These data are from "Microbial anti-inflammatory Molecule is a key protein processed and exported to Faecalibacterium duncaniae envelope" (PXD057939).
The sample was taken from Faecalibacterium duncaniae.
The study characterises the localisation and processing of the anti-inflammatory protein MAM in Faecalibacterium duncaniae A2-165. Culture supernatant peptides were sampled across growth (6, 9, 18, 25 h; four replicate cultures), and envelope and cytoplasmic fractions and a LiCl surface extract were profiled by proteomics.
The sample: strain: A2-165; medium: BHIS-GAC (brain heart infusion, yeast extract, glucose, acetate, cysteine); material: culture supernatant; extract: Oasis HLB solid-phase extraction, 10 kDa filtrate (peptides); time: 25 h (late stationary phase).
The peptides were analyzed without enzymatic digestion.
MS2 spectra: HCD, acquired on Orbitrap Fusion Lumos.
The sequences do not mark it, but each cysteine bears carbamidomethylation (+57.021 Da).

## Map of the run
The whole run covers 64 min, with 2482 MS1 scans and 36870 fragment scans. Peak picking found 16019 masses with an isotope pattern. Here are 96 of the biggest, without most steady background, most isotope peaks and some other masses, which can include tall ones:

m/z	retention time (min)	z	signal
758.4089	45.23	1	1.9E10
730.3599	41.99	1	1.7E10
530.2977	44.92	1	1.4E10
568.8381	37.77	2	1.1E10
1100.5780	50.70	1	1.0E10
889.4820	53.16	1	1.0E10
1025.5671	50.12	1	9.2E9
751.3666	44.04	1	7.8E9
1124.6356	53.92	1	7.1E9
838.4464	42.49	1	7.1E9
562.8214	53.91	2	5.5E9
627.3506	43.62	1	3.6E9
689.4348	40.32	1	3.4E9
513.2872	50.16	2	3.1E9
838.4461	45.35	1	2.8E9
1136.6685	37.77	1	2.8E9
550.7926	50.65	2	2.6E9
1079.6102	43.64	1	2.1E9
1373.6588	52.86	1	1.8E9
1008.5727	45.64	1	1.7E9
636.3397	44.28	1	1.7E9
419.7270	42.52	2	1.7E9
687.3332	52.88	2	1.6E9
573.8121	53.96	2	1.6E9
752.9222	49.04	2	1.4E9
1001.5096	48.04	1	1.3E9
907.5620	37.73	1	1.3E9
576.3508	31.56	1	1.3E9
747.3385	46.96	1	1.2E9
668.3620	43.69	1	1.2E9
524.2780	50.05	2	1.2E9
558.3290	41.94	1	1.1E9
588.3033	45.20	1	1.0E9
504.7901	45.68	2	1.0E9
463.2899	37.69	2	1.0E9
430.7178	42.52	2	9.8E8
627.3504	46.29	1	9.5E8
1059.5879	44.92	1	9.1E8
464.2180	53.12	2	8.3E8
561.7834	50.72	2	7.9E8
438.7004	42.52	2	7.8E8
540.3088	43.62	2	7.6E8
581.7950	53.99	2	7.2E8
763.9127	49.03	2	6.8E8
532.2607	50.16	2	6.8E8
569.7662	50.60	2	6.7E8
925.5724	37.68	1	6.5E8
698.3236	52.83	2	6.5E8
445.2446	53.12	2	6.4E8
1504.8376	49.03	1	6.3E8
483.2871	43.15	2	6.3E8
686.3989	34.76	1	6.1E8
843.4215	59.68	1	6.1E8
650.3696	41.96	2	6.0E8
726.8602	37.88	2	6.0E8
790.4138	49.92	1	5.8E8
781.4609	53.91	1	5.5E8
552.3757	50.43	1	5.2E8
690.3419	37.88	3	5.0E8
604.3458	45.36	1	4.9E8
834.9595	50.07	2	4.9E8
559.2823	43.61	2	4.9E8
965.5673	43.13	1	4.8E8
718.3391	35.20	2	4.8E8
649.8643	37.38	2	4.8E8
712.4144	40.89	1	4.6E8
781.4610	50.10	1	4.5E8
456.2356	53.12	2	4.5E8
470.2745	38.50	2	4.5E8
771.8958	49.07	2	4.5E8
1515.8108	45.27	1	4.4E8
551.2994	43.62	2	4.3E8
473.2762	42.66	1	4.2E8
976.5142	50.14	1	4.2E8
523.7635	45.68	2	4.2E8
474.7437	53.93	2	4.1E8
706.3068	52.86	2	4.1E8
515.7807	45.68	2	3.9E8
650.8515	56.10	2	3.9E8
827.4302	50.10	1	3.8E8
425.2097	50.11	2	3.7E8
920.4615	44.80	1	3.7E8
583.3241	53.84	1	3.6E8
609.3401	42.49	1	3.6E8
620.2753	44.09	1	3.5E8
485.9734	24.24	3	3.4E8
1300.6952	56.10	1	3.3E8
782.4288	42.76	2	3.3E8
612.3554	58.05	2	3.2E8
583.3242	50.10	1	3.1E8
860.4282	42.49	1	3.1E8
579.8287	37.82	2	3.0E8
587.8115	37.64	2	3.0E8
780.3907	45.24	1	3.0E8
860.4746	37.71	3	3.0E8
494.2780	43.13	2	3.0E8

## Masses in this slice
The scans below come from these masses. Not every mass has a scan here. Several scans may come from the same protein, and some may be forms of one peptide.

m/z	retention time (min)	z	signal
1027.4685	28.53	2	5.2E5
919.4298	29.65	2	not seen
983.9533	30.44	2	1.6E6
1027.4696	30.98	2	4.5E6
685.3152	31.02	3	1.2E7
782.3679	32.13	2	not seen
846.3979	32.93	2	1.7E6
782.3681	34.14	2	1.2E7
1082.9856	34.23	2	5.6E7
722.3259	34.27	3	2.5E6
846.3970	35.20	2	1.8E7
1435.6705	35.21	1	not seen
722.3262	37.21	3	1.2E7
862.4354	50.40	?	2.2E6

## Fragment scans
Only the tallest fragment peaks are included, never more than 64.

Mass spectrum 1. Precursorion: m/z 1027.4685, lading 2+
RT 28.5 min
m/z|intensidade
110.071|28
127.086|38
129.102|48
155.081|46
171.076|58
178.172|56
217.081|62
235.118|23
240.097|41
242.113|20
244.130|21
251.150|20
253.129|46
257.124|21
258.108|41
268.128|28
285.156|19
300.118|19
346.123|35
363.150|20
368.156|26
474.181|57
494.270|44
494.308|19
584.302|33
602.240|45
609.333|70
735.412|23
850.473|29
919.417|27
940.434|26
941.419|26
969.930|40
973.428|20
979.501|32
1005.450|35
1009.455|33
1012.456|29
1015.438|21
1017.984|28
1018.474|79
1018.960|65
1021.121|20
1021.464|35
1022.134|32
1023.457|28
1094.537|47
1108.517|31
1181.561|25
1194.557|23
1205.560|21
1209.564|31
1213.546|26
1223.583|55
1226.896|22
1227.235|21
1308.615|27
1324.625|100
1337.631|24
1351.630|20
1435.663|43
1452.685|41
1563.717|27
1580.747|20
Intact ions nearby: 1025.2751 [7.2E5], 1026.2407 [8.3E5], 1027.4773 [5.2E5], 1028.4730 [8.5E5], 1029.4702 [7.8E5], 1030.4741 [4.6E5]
Explained peaks:
110.07 H immonium
217.08 b2
235.12 y2-H2O
240.10 int EQ-H2O
244.13 int DK
251.15 int IH
253.13 y2
257.12 int QQ
258.11 int EQ
346.12 b3
474.18 b4
494.27 int DKIH
494.31 y4
602.24 b5
609.33 y5
850.47 y7
919.42 y15++
969.93 b16++
979.50 y8
1018.96 precursor-NH3++
1094.54 y9
1205.56 y10-H2O
1223.58 y10
1324.63 y11
1435.66 y12-NH3
1452.69 y12
1563.72 y13-NH3
1580.75 y13
Putative IDs: {"SEEQQQTEDELQDKIHP": 0.99}
Source protein: Beta-casein (CSN2, P02666, Bos taurus), a common contaminant

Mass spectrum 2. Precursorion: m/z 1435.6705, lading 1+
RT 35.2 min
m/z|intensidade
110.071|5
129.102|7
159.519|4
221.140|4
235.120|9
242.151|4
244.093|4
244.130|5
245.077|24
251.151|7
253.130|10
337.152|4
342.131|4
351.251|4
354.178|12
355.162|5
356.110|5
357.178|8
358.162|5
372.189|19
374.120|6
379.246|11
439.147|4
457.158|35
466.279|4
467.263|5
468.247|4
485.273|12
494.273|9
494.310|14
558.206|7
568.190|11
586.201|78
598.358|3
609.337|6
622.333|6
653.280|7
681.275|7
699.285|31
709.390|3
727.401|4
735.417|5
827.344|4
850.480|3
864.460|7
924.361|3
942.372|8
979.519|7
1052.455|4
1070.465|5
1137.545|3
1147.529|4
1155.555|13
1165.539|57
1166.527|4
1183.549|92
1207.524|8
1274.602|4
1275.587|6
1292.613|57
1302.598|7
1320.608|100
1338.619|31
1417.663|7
Against scan 1, this peptide measures about 618.26 Da lighter. Recurring here: scan 1's y2, y4, y5, y7 and y8.
Explained peaks:
110.07 H immonium
235.12 y2-H2O
242.15 int LQ
244.09 int QD
244.13 int DK
245.08 int ED
251.15 int IH
253.13 y2
342.13 b3
356.11 int EDE-H2O
357.18 int LQD
358.16 int DEL
372.19 int QDK
374.12 int EDE
379.25 int KIH
457.16 b4
485.27 int LQDK
494.27 int DKIH
494.31 y4
558.21 a5
586.20 b5
609.34 y5
681.28 b6-H2O
699.29 b6
827.34 b7
850.48 y7
924.36 b8-H2O
942.37 b8
979.52 y8
1052.46 b9-H2O
1070.47 b9
1155.56 a10
1165.54 b10-H2O
1166.53 b10-NH3
1183.55 b10
1292.61 a11
1302.60 b11-H2O
1320.61 b11
1417.66 precursor-H2O
Putative IDs: {"(-17.03)-QTEDELQDKIHP": 0.99}
Source protein: Beta-casein (CSN2, P02666, Bos taurus), a common contaminant

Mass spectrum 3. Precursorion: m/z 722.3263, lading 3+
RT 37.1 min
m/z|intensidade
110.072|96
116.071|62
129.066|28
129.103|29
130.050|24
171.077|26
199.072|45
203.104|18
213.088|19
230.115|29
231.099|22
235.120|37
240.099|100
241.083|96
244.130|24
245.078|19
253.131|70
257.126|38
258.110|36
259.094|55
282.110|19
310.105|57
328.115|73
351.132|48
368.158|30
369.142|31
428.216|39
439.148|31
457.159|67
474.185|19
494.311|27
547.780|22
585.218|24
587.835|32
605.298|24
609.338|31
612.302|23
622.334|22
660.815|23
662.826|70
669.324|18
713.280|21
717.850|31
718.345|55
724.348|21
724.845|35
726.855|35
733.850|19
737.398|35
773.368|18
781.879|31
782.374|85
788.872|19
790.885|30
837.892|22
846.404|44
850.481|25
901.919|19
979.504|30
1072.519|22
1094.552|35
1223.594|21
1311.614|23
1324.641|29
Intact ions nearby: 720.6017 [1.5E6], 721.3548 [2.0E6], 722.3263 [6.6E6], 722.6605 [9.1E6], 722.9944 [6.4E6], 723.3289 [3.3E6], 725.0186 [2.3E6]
Compared with scan 2, the neutral mass is about 729.29 Da heavier. The peaks in common include scan 2's y2, y4, y5 and y7.
Explained peaks:
110.07 H immonium
116.07 y1
171.08 a2
199.07 b2
203.10 int TE-CO
213.09 int TE-H2O
230.12 int QT
231.10 int TE
235.12 y2-H2O
240.10 int EQ-H2O
241.08 int EE-H2O
244.13 int DK
245.08 int ED
253.13 y2
257.13 int QQ
258.11 int EQ
259.09 int EE
310.11 b3-H2O
328.12 b3
439.15 b4-H2O
457.16 b4
474.19 int SEEQ
494.31 y4
547.78 y9++
585.22 b5
609.34 y5
612.30 y10++
662.83 y11++
713.28 b6
717.85 y12-H2O++
718.35 y12-NH3++
726.86 y12++
737.40 y6
781.88 y13-H2O++
782.37 y13-NH3++
790.89 y13++
846.40 y14-NH3++
850.48 y7
1094.55 y9
1223.59 y10
1324.64 y11
Putative IDs: {"(-17.03)-QSEEQQQTEDELQDKIHP": 0.99}
Source protein: Beta-casein (CSN2, P02666, Bos taurus), a common contaminant

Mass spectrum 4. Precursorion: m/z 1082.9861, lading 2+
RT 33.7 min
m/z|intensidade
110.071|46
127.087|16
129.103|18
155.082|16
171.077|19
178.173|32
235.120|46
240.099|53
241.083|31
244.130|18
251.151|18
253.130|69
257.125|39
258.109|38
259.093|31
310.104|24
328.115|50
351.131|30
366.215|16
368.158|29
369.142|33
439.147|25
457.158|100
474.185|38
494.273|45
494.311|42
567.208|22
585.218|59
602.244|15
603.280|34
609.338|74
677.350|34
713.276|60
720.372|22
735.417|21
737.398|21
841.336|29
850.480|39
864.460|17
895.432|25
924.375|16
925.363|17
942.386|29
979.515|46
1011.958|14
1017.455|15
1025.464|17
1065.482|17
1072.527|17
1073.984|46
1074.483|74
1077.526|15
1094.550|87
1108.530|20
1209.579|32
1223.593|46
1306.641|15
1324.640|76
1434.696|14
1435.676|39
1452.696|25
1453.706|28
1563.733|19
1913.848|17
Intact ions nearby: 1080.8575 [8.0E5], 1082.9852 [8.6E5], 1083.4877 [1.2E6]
Same neutral mass as scan 3, in a different charge state, but 3 min earlier. The peaks in common include that scan's y2, y4, y5, y6, y7, y9, y10 and y11.
Explained peaks:
110.07 H immonium
171.08 a2
235.12 y2-H2O
240.10 int EQ-H2O
241.08 int EE-H2O
244.13 int DK
251.15 int IH
253.13 y2
257.13 int QQ
258.11 int EQ
259.09 int EE
310.10 b3-H2O
328.12 b3
366.22 y3
439.15 b4-H2O
457.16 b4
474.19 int SEEQ
494.27 int DKIH
494.31 y4
567.21 b5-H2O
585.22 b5
609.34 y5
713.28 b6
720.37 y6-NH3
737.40 y6
841.34 b7
850.48 y7
924.38 b8-H2O
925.36 b8-NH3
942.39 b8
979.52 y8
1025.46 b17++
1073.98 precursor-H2O++
1074.48 precursor-NH3++
1077.53 y9-NH3
1094.55 y9
1223.59 y10
1306.64 y11-H2O
1324.64 y11
1434.70 y12-H2O
1435.68 y12-NH3
1452.70 y12
1453.71 y12 iso1
1563.73 y13-NH3
Putative IDs: {"(-17.03)-QSEEQQQTEDELQDKIHP": 0.99}
Source protein: Beta-casein (CSN2, P02666, Bos taurus), a common contaminant

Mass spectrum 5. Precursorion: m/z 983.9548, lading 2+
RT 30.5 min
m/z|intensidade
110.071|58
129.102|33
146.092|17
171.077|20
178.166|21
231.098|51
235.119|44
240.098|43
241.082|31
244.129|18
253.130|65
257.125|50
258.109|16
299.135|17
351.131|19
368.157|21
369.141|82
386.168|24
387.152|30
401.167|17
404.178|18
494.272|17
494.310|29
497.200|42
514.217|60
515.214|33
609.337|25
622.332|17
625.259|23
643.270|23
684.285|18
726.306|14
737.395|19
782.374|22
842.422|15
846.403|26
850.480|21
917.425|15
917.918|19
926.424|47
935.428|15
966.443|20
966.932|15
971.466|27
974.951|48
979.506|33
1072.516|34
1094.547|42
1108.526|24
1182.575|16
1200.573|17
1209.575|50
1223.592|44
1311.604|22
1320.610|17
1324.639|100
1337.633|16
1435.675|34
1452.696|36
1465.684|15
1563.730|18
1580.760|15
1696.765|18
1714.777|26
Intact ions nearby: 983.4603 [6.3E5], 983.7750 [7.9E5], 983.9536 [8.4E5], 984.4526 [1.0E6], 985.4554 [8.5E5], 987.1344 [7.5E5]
Compared with scan 1, this peptide measures about 87.03 Da lighter. Recurring here: that scan's y4, y5, y7, y9, y10, y11, y12 and y13. Moved by the same mass, divided by the ion's charge: scan 1's b4 to 387.15 (b3 here), b5 to 515.21 (b4 here), b16++ to 926.42 (b15++ here).
Explained peaks:
110.07 H immonium
231.10 a2
235.12 y2-H2O
240.10 int EQ-H2O
241.08 b2-H2O
244.13 int DK
253.13 y2
257.13 int QQ
258.11 int EQ
368.16 int EQQ-H2O
369.14 b3-H2O
386.17 int EQQ
387.15 b3
494.27 int DKIH
494.31 y4
497.20 b4-H2O
515.21 b4
609.34 y5
625.26 b5-H2O
643.27 b5
726.31 b6-H2O
737.40 y6
782.37 y13-NH3++
846.40 y14-NH3++
850.48 y7
917.43 b15-H2O++
917.92 b15-NH3++
926.42 b15++
974.95 precursor-H2O++
1094.55 y9
1223.59 y10
1324.64 y11
1435.68 y12-NH3
1452.70 y12
1563.73 y13-NH3
1580.76 y13
1696.77 b14-H2O
1714.78 b14
Putative IDs: {"EEQQQTEDELQDKIHP": 0.98}
Source protein: Beta-casein (CSN2, P02666, Bos taurus), a common contaminant

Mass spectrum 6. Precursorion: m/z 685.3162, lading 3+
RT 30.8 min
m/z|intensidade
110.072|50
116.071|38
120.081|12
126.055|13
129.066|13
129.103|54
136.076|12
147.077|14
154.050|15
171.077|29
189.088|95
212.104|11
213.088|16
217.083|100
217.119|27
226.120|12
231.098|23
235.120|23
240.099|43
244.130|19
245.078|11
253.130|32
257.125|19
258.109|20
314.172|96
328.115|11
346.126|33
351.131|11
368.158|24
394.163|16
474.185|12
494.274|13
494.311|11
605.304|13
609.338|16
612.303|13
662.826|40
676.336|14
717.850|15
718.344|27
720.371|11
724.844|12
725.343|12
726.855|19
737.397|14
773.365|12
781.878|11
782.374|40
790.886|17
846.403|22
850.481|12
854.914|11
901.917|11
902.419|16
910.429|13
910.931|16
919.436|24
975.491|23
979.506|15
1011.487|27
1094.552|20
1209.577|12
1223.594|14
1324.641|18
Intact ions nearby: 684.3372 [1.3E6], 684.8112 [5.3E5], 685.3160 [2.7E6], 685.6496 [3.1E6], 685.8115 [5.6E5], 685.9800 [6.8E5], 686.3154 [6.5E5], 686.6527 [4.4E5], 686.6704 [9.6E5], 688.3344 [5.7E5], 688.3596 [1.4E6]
The same neutral mass as scan 1, in a different charge state, but 2 min later. Shared peaks include scan 1's y2, y4, y5, y7, y9, y10, y11 and y15++.
Explained peaks:
110.07 H immonium
116.07 y1
189.09 a2
213.09 int TE-H2O
217.08 b2
231.10 int TE
235.12 y2-H2O
240.10 int EQ-H2O
244.13 int DK
245.08 int ED
253.13 y2
257.13 int QQ
258.11 int EQ
328.12 b3-H2O
346.13 b3
474.19 b4
494.27 int DKIH
494.31 y4
609.34 y5
612.30 y10++
662.83 y11++
717.85 y12-H2O++
718.34 y12-NH3++
720.37 y6-NH3
726.86 y12++
737.40 y6
781.88 y13-H2O++
782.37 y13-NH3++
790.89 y13++
846.40 y14-NH3++
850.48 y7
854.91 y14++
910.43 y15-H2O++
910.93 y15-NH3++
919.44 y15++
1094.55 y9
1223.59 y10
1324.64 y11
Putative IDs: {"SEEQQQTEDELQDKIHP": 0.99}
Source protein: Beta-casein (CSN2, P02666, Bos taurus), a common contaminant

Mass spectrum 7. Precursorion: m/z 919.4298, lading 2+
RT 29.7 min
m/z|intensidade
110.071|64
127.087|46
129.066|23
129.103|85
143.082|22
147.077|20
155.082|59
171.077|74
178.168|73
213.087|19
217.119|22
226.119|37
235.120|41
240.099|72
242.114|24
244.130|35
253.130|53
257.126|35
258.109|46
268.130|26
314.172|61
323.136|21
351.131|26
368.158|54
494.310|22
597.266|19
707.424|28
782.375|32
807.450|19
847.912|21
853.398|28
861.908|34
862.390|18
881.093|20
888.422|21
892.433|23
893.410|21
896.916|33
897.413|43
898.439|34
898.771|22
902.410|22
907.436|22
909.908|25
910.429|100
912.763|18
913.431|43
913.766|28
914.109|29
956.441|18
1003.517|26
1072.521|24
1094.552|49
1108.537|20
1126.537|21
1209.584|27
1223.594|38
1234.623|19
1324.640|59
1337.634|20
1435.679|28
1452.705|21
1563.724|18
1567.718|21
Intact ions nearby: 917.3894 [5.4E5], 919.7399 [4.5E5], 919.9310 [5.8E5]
Against scan 5, the neutral mass is about 129.05 Da lighter. The peaks in common include that scan's y2, y4, y9, y10, y11 and y12. Moved by the same mass, divided by the ion's charge: that scan's b3 to 258.11 (b2 here), b15++ to 861.91 (b14++ here).
Explained peaks:
110.07 H immonium
235.12 y2-H2O
240.10 b2-H2O
253.13 y2
258.11 b2
368.16 b3-H2O
494.31 y4
597.27 b5-H2O
782.38 y13-NH3++
853.40 b14-NH3++
861.91 b14++
910.43 precursor-H2O++
1094.55 y9
1223.59 y10
1324.64 y11
1435.68 y12-NH3
1452.71 y12
1563.72 y13-NH3
1567.72 b13-H2O
Putative IDs: {"EQQQTEDELQDKIHP": 0.99}
Source protein: Beta-casein (CSN2, P02666, Bos taurus), a common contaminant

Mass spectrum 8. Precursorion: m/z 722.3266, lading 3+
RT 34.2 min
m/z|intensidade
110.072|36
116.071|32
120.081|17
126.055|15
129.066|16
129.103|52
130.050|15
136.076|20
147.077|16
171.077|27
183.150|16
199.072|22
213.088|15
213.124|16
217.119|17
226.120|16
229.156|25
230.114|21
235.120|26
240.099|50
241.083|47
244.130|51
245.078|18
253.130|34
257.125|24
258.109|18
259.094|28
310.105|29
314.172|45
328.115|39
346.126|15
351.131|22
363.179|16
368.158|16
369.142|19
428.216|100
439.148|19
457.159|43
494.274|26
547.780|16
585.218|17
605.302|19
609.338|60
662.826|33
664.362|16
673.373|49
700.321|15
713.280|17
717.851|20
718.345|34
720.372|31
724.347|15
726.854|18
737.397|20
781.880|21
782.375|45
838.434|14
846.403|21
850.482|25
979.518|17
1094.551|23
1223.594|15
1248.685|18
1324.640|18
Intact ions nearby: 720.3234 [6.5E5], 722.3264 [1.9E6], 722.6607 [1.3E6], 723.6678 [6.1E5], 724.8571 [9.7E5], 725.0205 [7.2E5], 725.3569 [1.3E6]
The same neutral mass as scan 4, at another charge and at about the same time. The peaks in common include scan 4's y2, y5, y6, y7, y8, y9, y10 and y11.
Explained peaks:
110.07 H immonium
116.07 y1
171.08 a2
199.07 b2
230.11 int QT
235.12 y2-H2O
240.10 int EQ-H2O
241.08 int EE-H2O
244.13 int DK
245.08 int ED
253.13 y2
257.13 int QQ
258.11 int EQ
259.09 int EE
310.11 b3-H2O
328.12 b3
346.13 int SEE
439.15 b4-H2O
457.16 b4
494.27 int DKIH
547.78 y9++
585.22 b5
609.34 y5
662.83 y11++
713.28 b6
717.85 y12-H2O++
718.35 y12-NH3++
720.37 y6-NH3
726.85 y12++
737.40 y6
781.88 y13-H2O++
782.38 y13-NH3++
846.40 y14-NH3++
850.48 y7
979.52 y8
1094.55 y9
1223.59 y10
1324.64 y11
Putative IDs: {"(-17.03)-QSEEQQQTEDELQDKIHP": 0.99}
Source protein: Beta-casein (CSN2, P02666, Bos taurus), a common contaminant

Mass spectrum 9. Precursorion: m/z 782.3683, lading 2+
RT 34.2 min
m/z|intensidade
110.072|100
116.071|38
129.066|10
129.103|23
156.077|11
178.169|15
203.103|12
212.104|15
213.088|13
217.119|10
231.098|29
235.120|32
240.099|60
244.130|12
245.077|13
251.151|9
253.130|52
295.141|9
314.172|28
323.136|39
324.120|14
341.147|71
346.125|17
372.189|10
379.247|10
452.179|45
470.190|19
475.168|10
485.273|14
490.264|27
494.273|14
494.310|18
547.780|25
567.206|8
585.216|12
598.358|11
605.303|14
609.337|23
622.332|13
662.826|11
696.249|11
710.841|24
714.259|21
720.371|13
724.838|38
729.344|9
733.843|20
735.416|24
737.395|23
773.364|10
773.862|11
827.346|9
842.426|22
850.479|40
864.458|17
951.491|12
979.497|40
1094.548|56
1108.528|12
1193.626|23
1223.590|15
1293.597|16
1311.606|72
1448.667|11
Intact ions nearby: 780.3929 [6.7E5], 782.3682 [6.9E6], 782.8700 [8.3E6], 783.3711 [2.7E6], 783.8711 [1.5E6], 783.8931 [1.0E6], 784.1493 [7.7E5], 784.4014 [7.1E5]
Against scan 2, this peptide measures about 128.06 Da heavier. Recurring here: scan 2's y2, y4, y5 and y7. Moved by the same mass: scan 2's b3 to 470.19 (b4 here), b4 to 585.22 (b5 here), b5 to 714.26 (b6 here), b6 to 827.35 (b7 here), b10 to 1311.61 (b11 here).
Explained peaks:
110.07 H immonium
116.07 y1
203.10 int TE-CO
212.10 a2
213.09 int TE-H2O
231.10 int TE
235.12 y2-H2O
240.10 b2
244.13 int DK
245.08 int ED
251.15 int IH
253.13 y2
323.14 b3-H2O
324.12 b3-NH3
341.15 b3
346.13 int TED
372.19 int QDK
379.25 int KIH
452.18 b4-H2O
470.19 b4
475.17 int TEDE
485.27 int LQDK
490.26 y8++
494.27 int DKIH
494.31 y4
547.78 y9++
567.21 b5-H2O
585.22 b5
609.34 y5
662.83 y11++
696.25 b6-H2O
714.26 b6
720.37 y6-NH3
724.84 b12++
737.40 y6
773.36 precursor-H2O++
773.86 precursor-NH3++
827.35 b7
850.48 y7
1094.55 y9
1223.59 y10
1293.60 b11-H2O
1311.61 b11
1448.67 b12
Putative IDs: {"(-17.03)-QQTEDELQDKIHP": 0.99}
Source protein: Beta-casein (CSN2, P02666, Bos taurus), a common contaminant

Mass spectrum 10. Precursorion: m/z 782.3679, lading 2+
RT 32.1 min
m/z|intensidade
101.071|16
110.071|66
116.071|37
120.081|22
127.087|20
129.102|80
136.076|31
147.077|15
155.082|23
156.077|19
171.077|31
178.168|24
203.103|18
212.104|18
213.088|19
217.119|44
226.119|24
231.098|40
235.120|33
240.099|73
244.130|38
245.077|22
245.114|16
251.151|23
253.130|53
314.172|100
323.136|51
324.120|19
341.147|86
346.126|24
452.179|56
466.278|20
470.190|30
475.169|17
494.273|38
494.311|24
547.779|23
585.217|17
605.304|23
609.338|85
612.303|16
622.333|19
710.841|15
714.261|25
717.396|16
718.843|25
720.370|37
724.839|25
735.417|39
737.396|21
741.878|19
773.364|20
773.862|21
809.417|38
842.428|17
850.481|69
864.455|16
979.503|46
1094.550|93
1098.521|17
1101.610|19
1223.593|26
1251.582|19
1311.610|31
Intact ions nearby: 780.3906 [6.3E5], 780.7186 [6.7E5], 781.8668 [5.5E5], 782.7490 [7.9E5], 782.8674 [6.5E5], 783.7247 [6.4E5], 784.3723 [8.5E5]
The same precursor as scan 9, but 2 min earlier. Shared peaks include that scan's y2, y4, y5, y6, y7, y9, y9++ and y10.
Explained peaks:
101.07 Q immonium
110.07 H immonium
116.07 y1
203.10 int TE-CO
212.10 a2
213.09 int TE-H2O
231.10 int TE
235.12 y2-H2O
240.10 b2
244.13 int DK
245.08 int ED
251.15 int IH
253.13 y2
323.14 b3-H2O
324.12 b3-NH3
341.15 b3
346.13 int TED
452.18 b4-H2O
470.19 b4
475.17 int TEDE
494.27 int DKIH
494.31 y4
547.78 y9++
585.22 b5
609.34 y5
612.30 y10++
714.26 b6
720.37 y6-NH3
724.84 b12++
737.40 y6
773.36 precursor-H2O++
773.86 precursor-NH3++
850.48 y7
1094.55 y9
1223.59 y10
1311.61 b11
Putative IDs: {"(-17.03)-QQTEDELQDKIHP": 0.99}
Source protein: Beta-casein (CSN2, P02666, Bos taurus), a common contaminant

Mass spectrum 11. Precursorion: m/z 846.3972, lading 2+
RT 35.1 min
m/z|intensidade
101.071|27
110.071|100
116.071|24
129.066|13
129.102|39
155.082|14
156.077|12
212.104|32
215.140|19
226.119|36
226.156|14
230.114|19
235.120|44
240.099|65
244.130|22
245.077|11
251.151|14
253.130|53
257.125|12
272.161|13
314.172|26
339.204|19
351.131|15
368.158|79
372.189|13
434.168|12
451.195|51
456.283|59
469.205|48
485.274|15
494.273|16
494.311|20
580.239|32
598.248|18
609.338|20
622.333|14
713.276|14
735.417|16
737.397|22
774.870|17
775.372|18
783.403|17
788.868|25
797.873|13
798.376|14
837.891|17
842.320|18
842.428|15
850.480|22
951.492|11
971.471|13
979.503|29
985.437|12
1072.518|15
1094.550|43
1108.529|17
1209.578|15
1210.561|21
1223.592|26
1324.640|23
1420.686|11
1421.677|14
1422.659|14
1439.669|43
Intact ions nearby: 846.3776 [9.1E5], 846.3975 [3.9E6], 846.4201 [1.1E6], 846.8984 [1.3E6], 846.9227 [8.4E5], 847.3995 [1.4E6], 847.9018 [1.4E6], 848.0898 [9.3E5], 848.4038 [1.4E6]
Relative to scan 9, this peptide measures about 128.06 Da heavier. Recurring here: that scan's y1, y2, y4, y5, y6, y7, y9 and y10. Shifted by that mass: scan 9's b3 to 469.21 (b4 here), b4 to 598.25 (b5 here), b5 to 713.28 (b6 here), b6 to 842.32 (b7 here), b11 to 1439.67 (b12 here).
Explained peaks:
101.07 Q immonium
110.07 H immonium
116.07 y1
212.10 a2
230.11 int QT
235.12 y2-H2O
240.10 b2
244.13 int DK
245.08 int ED
251.15 int IH
253.13 y2
257.13 int QQ
351.13 b3-NH3
368.16 b3
372.19 int QDK
451.20 b4-H2O
469.21 b4
485.27 int LQDK
494.27 int DKIH
494.31 y4
580.24 b5-H2O
598.25 b5
609.34 y5
713.28 b6
737.40 y6
788.87 b13++
837.89 precursor-NH3++
842.32 b7
850.48 y7
1094.55 y9
1223.59 y10
1324.64 y11
1439.67 b12
Putative IDs: {"(-17.03)-QQQTEDELQDKIHP": 0.99}
Source protein: Beta-casein (CSN2, P02666, Bos taurus), a common contaminant

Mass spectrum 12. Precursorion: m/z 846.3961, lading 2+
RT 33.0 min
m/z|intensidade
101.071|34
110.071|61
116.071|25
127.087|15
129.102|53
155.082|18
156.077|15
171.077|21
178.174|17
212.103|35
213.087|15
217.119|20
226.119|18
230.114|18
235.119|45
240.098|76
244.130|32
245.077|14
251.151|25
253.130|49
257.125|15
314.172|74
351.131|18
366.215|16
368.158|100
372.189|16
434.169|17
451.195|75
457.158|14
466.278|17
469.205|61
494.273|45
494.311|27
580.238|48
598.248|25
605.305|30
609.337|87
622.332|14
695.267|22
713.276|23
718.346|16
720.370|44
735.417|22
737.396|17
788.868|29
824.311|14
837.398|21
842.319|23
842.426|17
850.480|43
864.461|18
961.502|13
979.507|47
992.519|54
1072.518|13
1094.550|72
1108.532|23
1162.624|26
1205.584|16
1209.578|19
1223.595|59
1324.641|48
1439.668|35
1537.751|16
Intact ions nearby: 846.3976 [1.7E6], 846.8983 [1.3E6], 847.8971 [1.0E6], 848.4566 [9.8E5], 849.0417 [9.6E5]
The same precursor as scan 11, but 2 min earlier. Recurring here: that scan's y2, y4, y5, y6, y7, y9, y10 and y11.
Explained peaks:
101.07 Q immonium
110.07 H immonium
116.07 y1
212.10 a2
230.11 int QT
235.12 y2-H2O
240.10 b2
244.13 int DK
245.08 int ED
251.15 int IH
253.13 y2
257.13 int QQ
351.13 b3-NH3
366.22 y3
368.16 b3
372.19 int QDK
451.20 b4-H2O
469.21 b4
494.27 int DKIH
494.31 y4
580.24 b5-H2O
598.25 b5
609.34 y5
695.27 b6-H2O
713.28 b6
718.35 y12-NH3++
720.37 y6-NH3
737.40 y6
788.87 b13++
824.31 b7-H2O
837.40 precursor-H2O++
842.32 b7
850.48 y7
1094.55 y9
1205.58 y10-H2O
1223.60 y10
1324.64 y11
1439.67 b12
Putative IDs: {"(-17.03)-QQQTEDELQDKIHP": 0.99}
Source protein: Beta-casein (CSN2, P02666, Bos taurus), a common contaminant

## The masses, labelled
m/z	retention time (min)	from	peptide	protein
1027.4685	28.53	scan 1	SEEQQQTEDELQDKIHP	CSN2 of Bos taurus, a contaminant
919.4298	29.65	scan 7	EQQQTEDELQDKIHP	CSN2 of Bos taurus, a contaminant
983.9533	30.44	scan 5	EEQQQTEDELQDKIHP	CSN2 of Bos taurus, a contaminant
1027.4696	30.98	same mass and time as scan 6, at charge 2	SEEQQQTEDELQDKIHP	CSN2 of Bos taurus, a contaminant
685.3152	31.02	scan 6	SEEQQQTEDELQDKIHP	CSN2 of Bos taurus, a contaminant
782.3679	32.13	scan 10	(-17.03)-QQTEDELQDKIHP	CSN2 of Bos taurus, a contaminant
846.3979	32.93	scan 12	(-17.03)-QQQTEDELQDKIHP	CSN2 of Bos taurus, a contaminant
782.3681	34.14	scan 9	(-17.03)-QQTEDELQDKIHP	CSN2 of Bos taurus, a contaminant
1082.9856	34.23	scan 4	(-17.03)-QSEEQQQTEDELQDKIHP	CSN2 of Bos taurus, a contaminant
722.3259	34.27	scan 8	(-17.03)-QSEEQQQTEDELQDKIHP	CSN2 of Bos taurus, a contaminant
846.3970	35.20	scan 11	(-17.03)-QQQTEDELQDKIHP	CSN2 of Bos taurus, a contaminant
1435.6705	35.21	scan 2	(-17.03)-QTEDELQDKIHP	CSN2 of Bos taurus, a contaminant
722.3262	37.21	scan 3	(-17.03)-QSEEQQQTEDELQDKIHP	CSN2 of Bos taurus, a contaminant
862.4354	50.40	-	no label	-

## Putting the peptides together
- Scans 1, 2, 3, 4, 5, 6, 7, 8, 9, 10, 11 and 12: 7 peptides of Beta-casein (CSN2, P02666, Bos taurus), a common contaminant. These scans cover residues 49-66 of its 224 residues.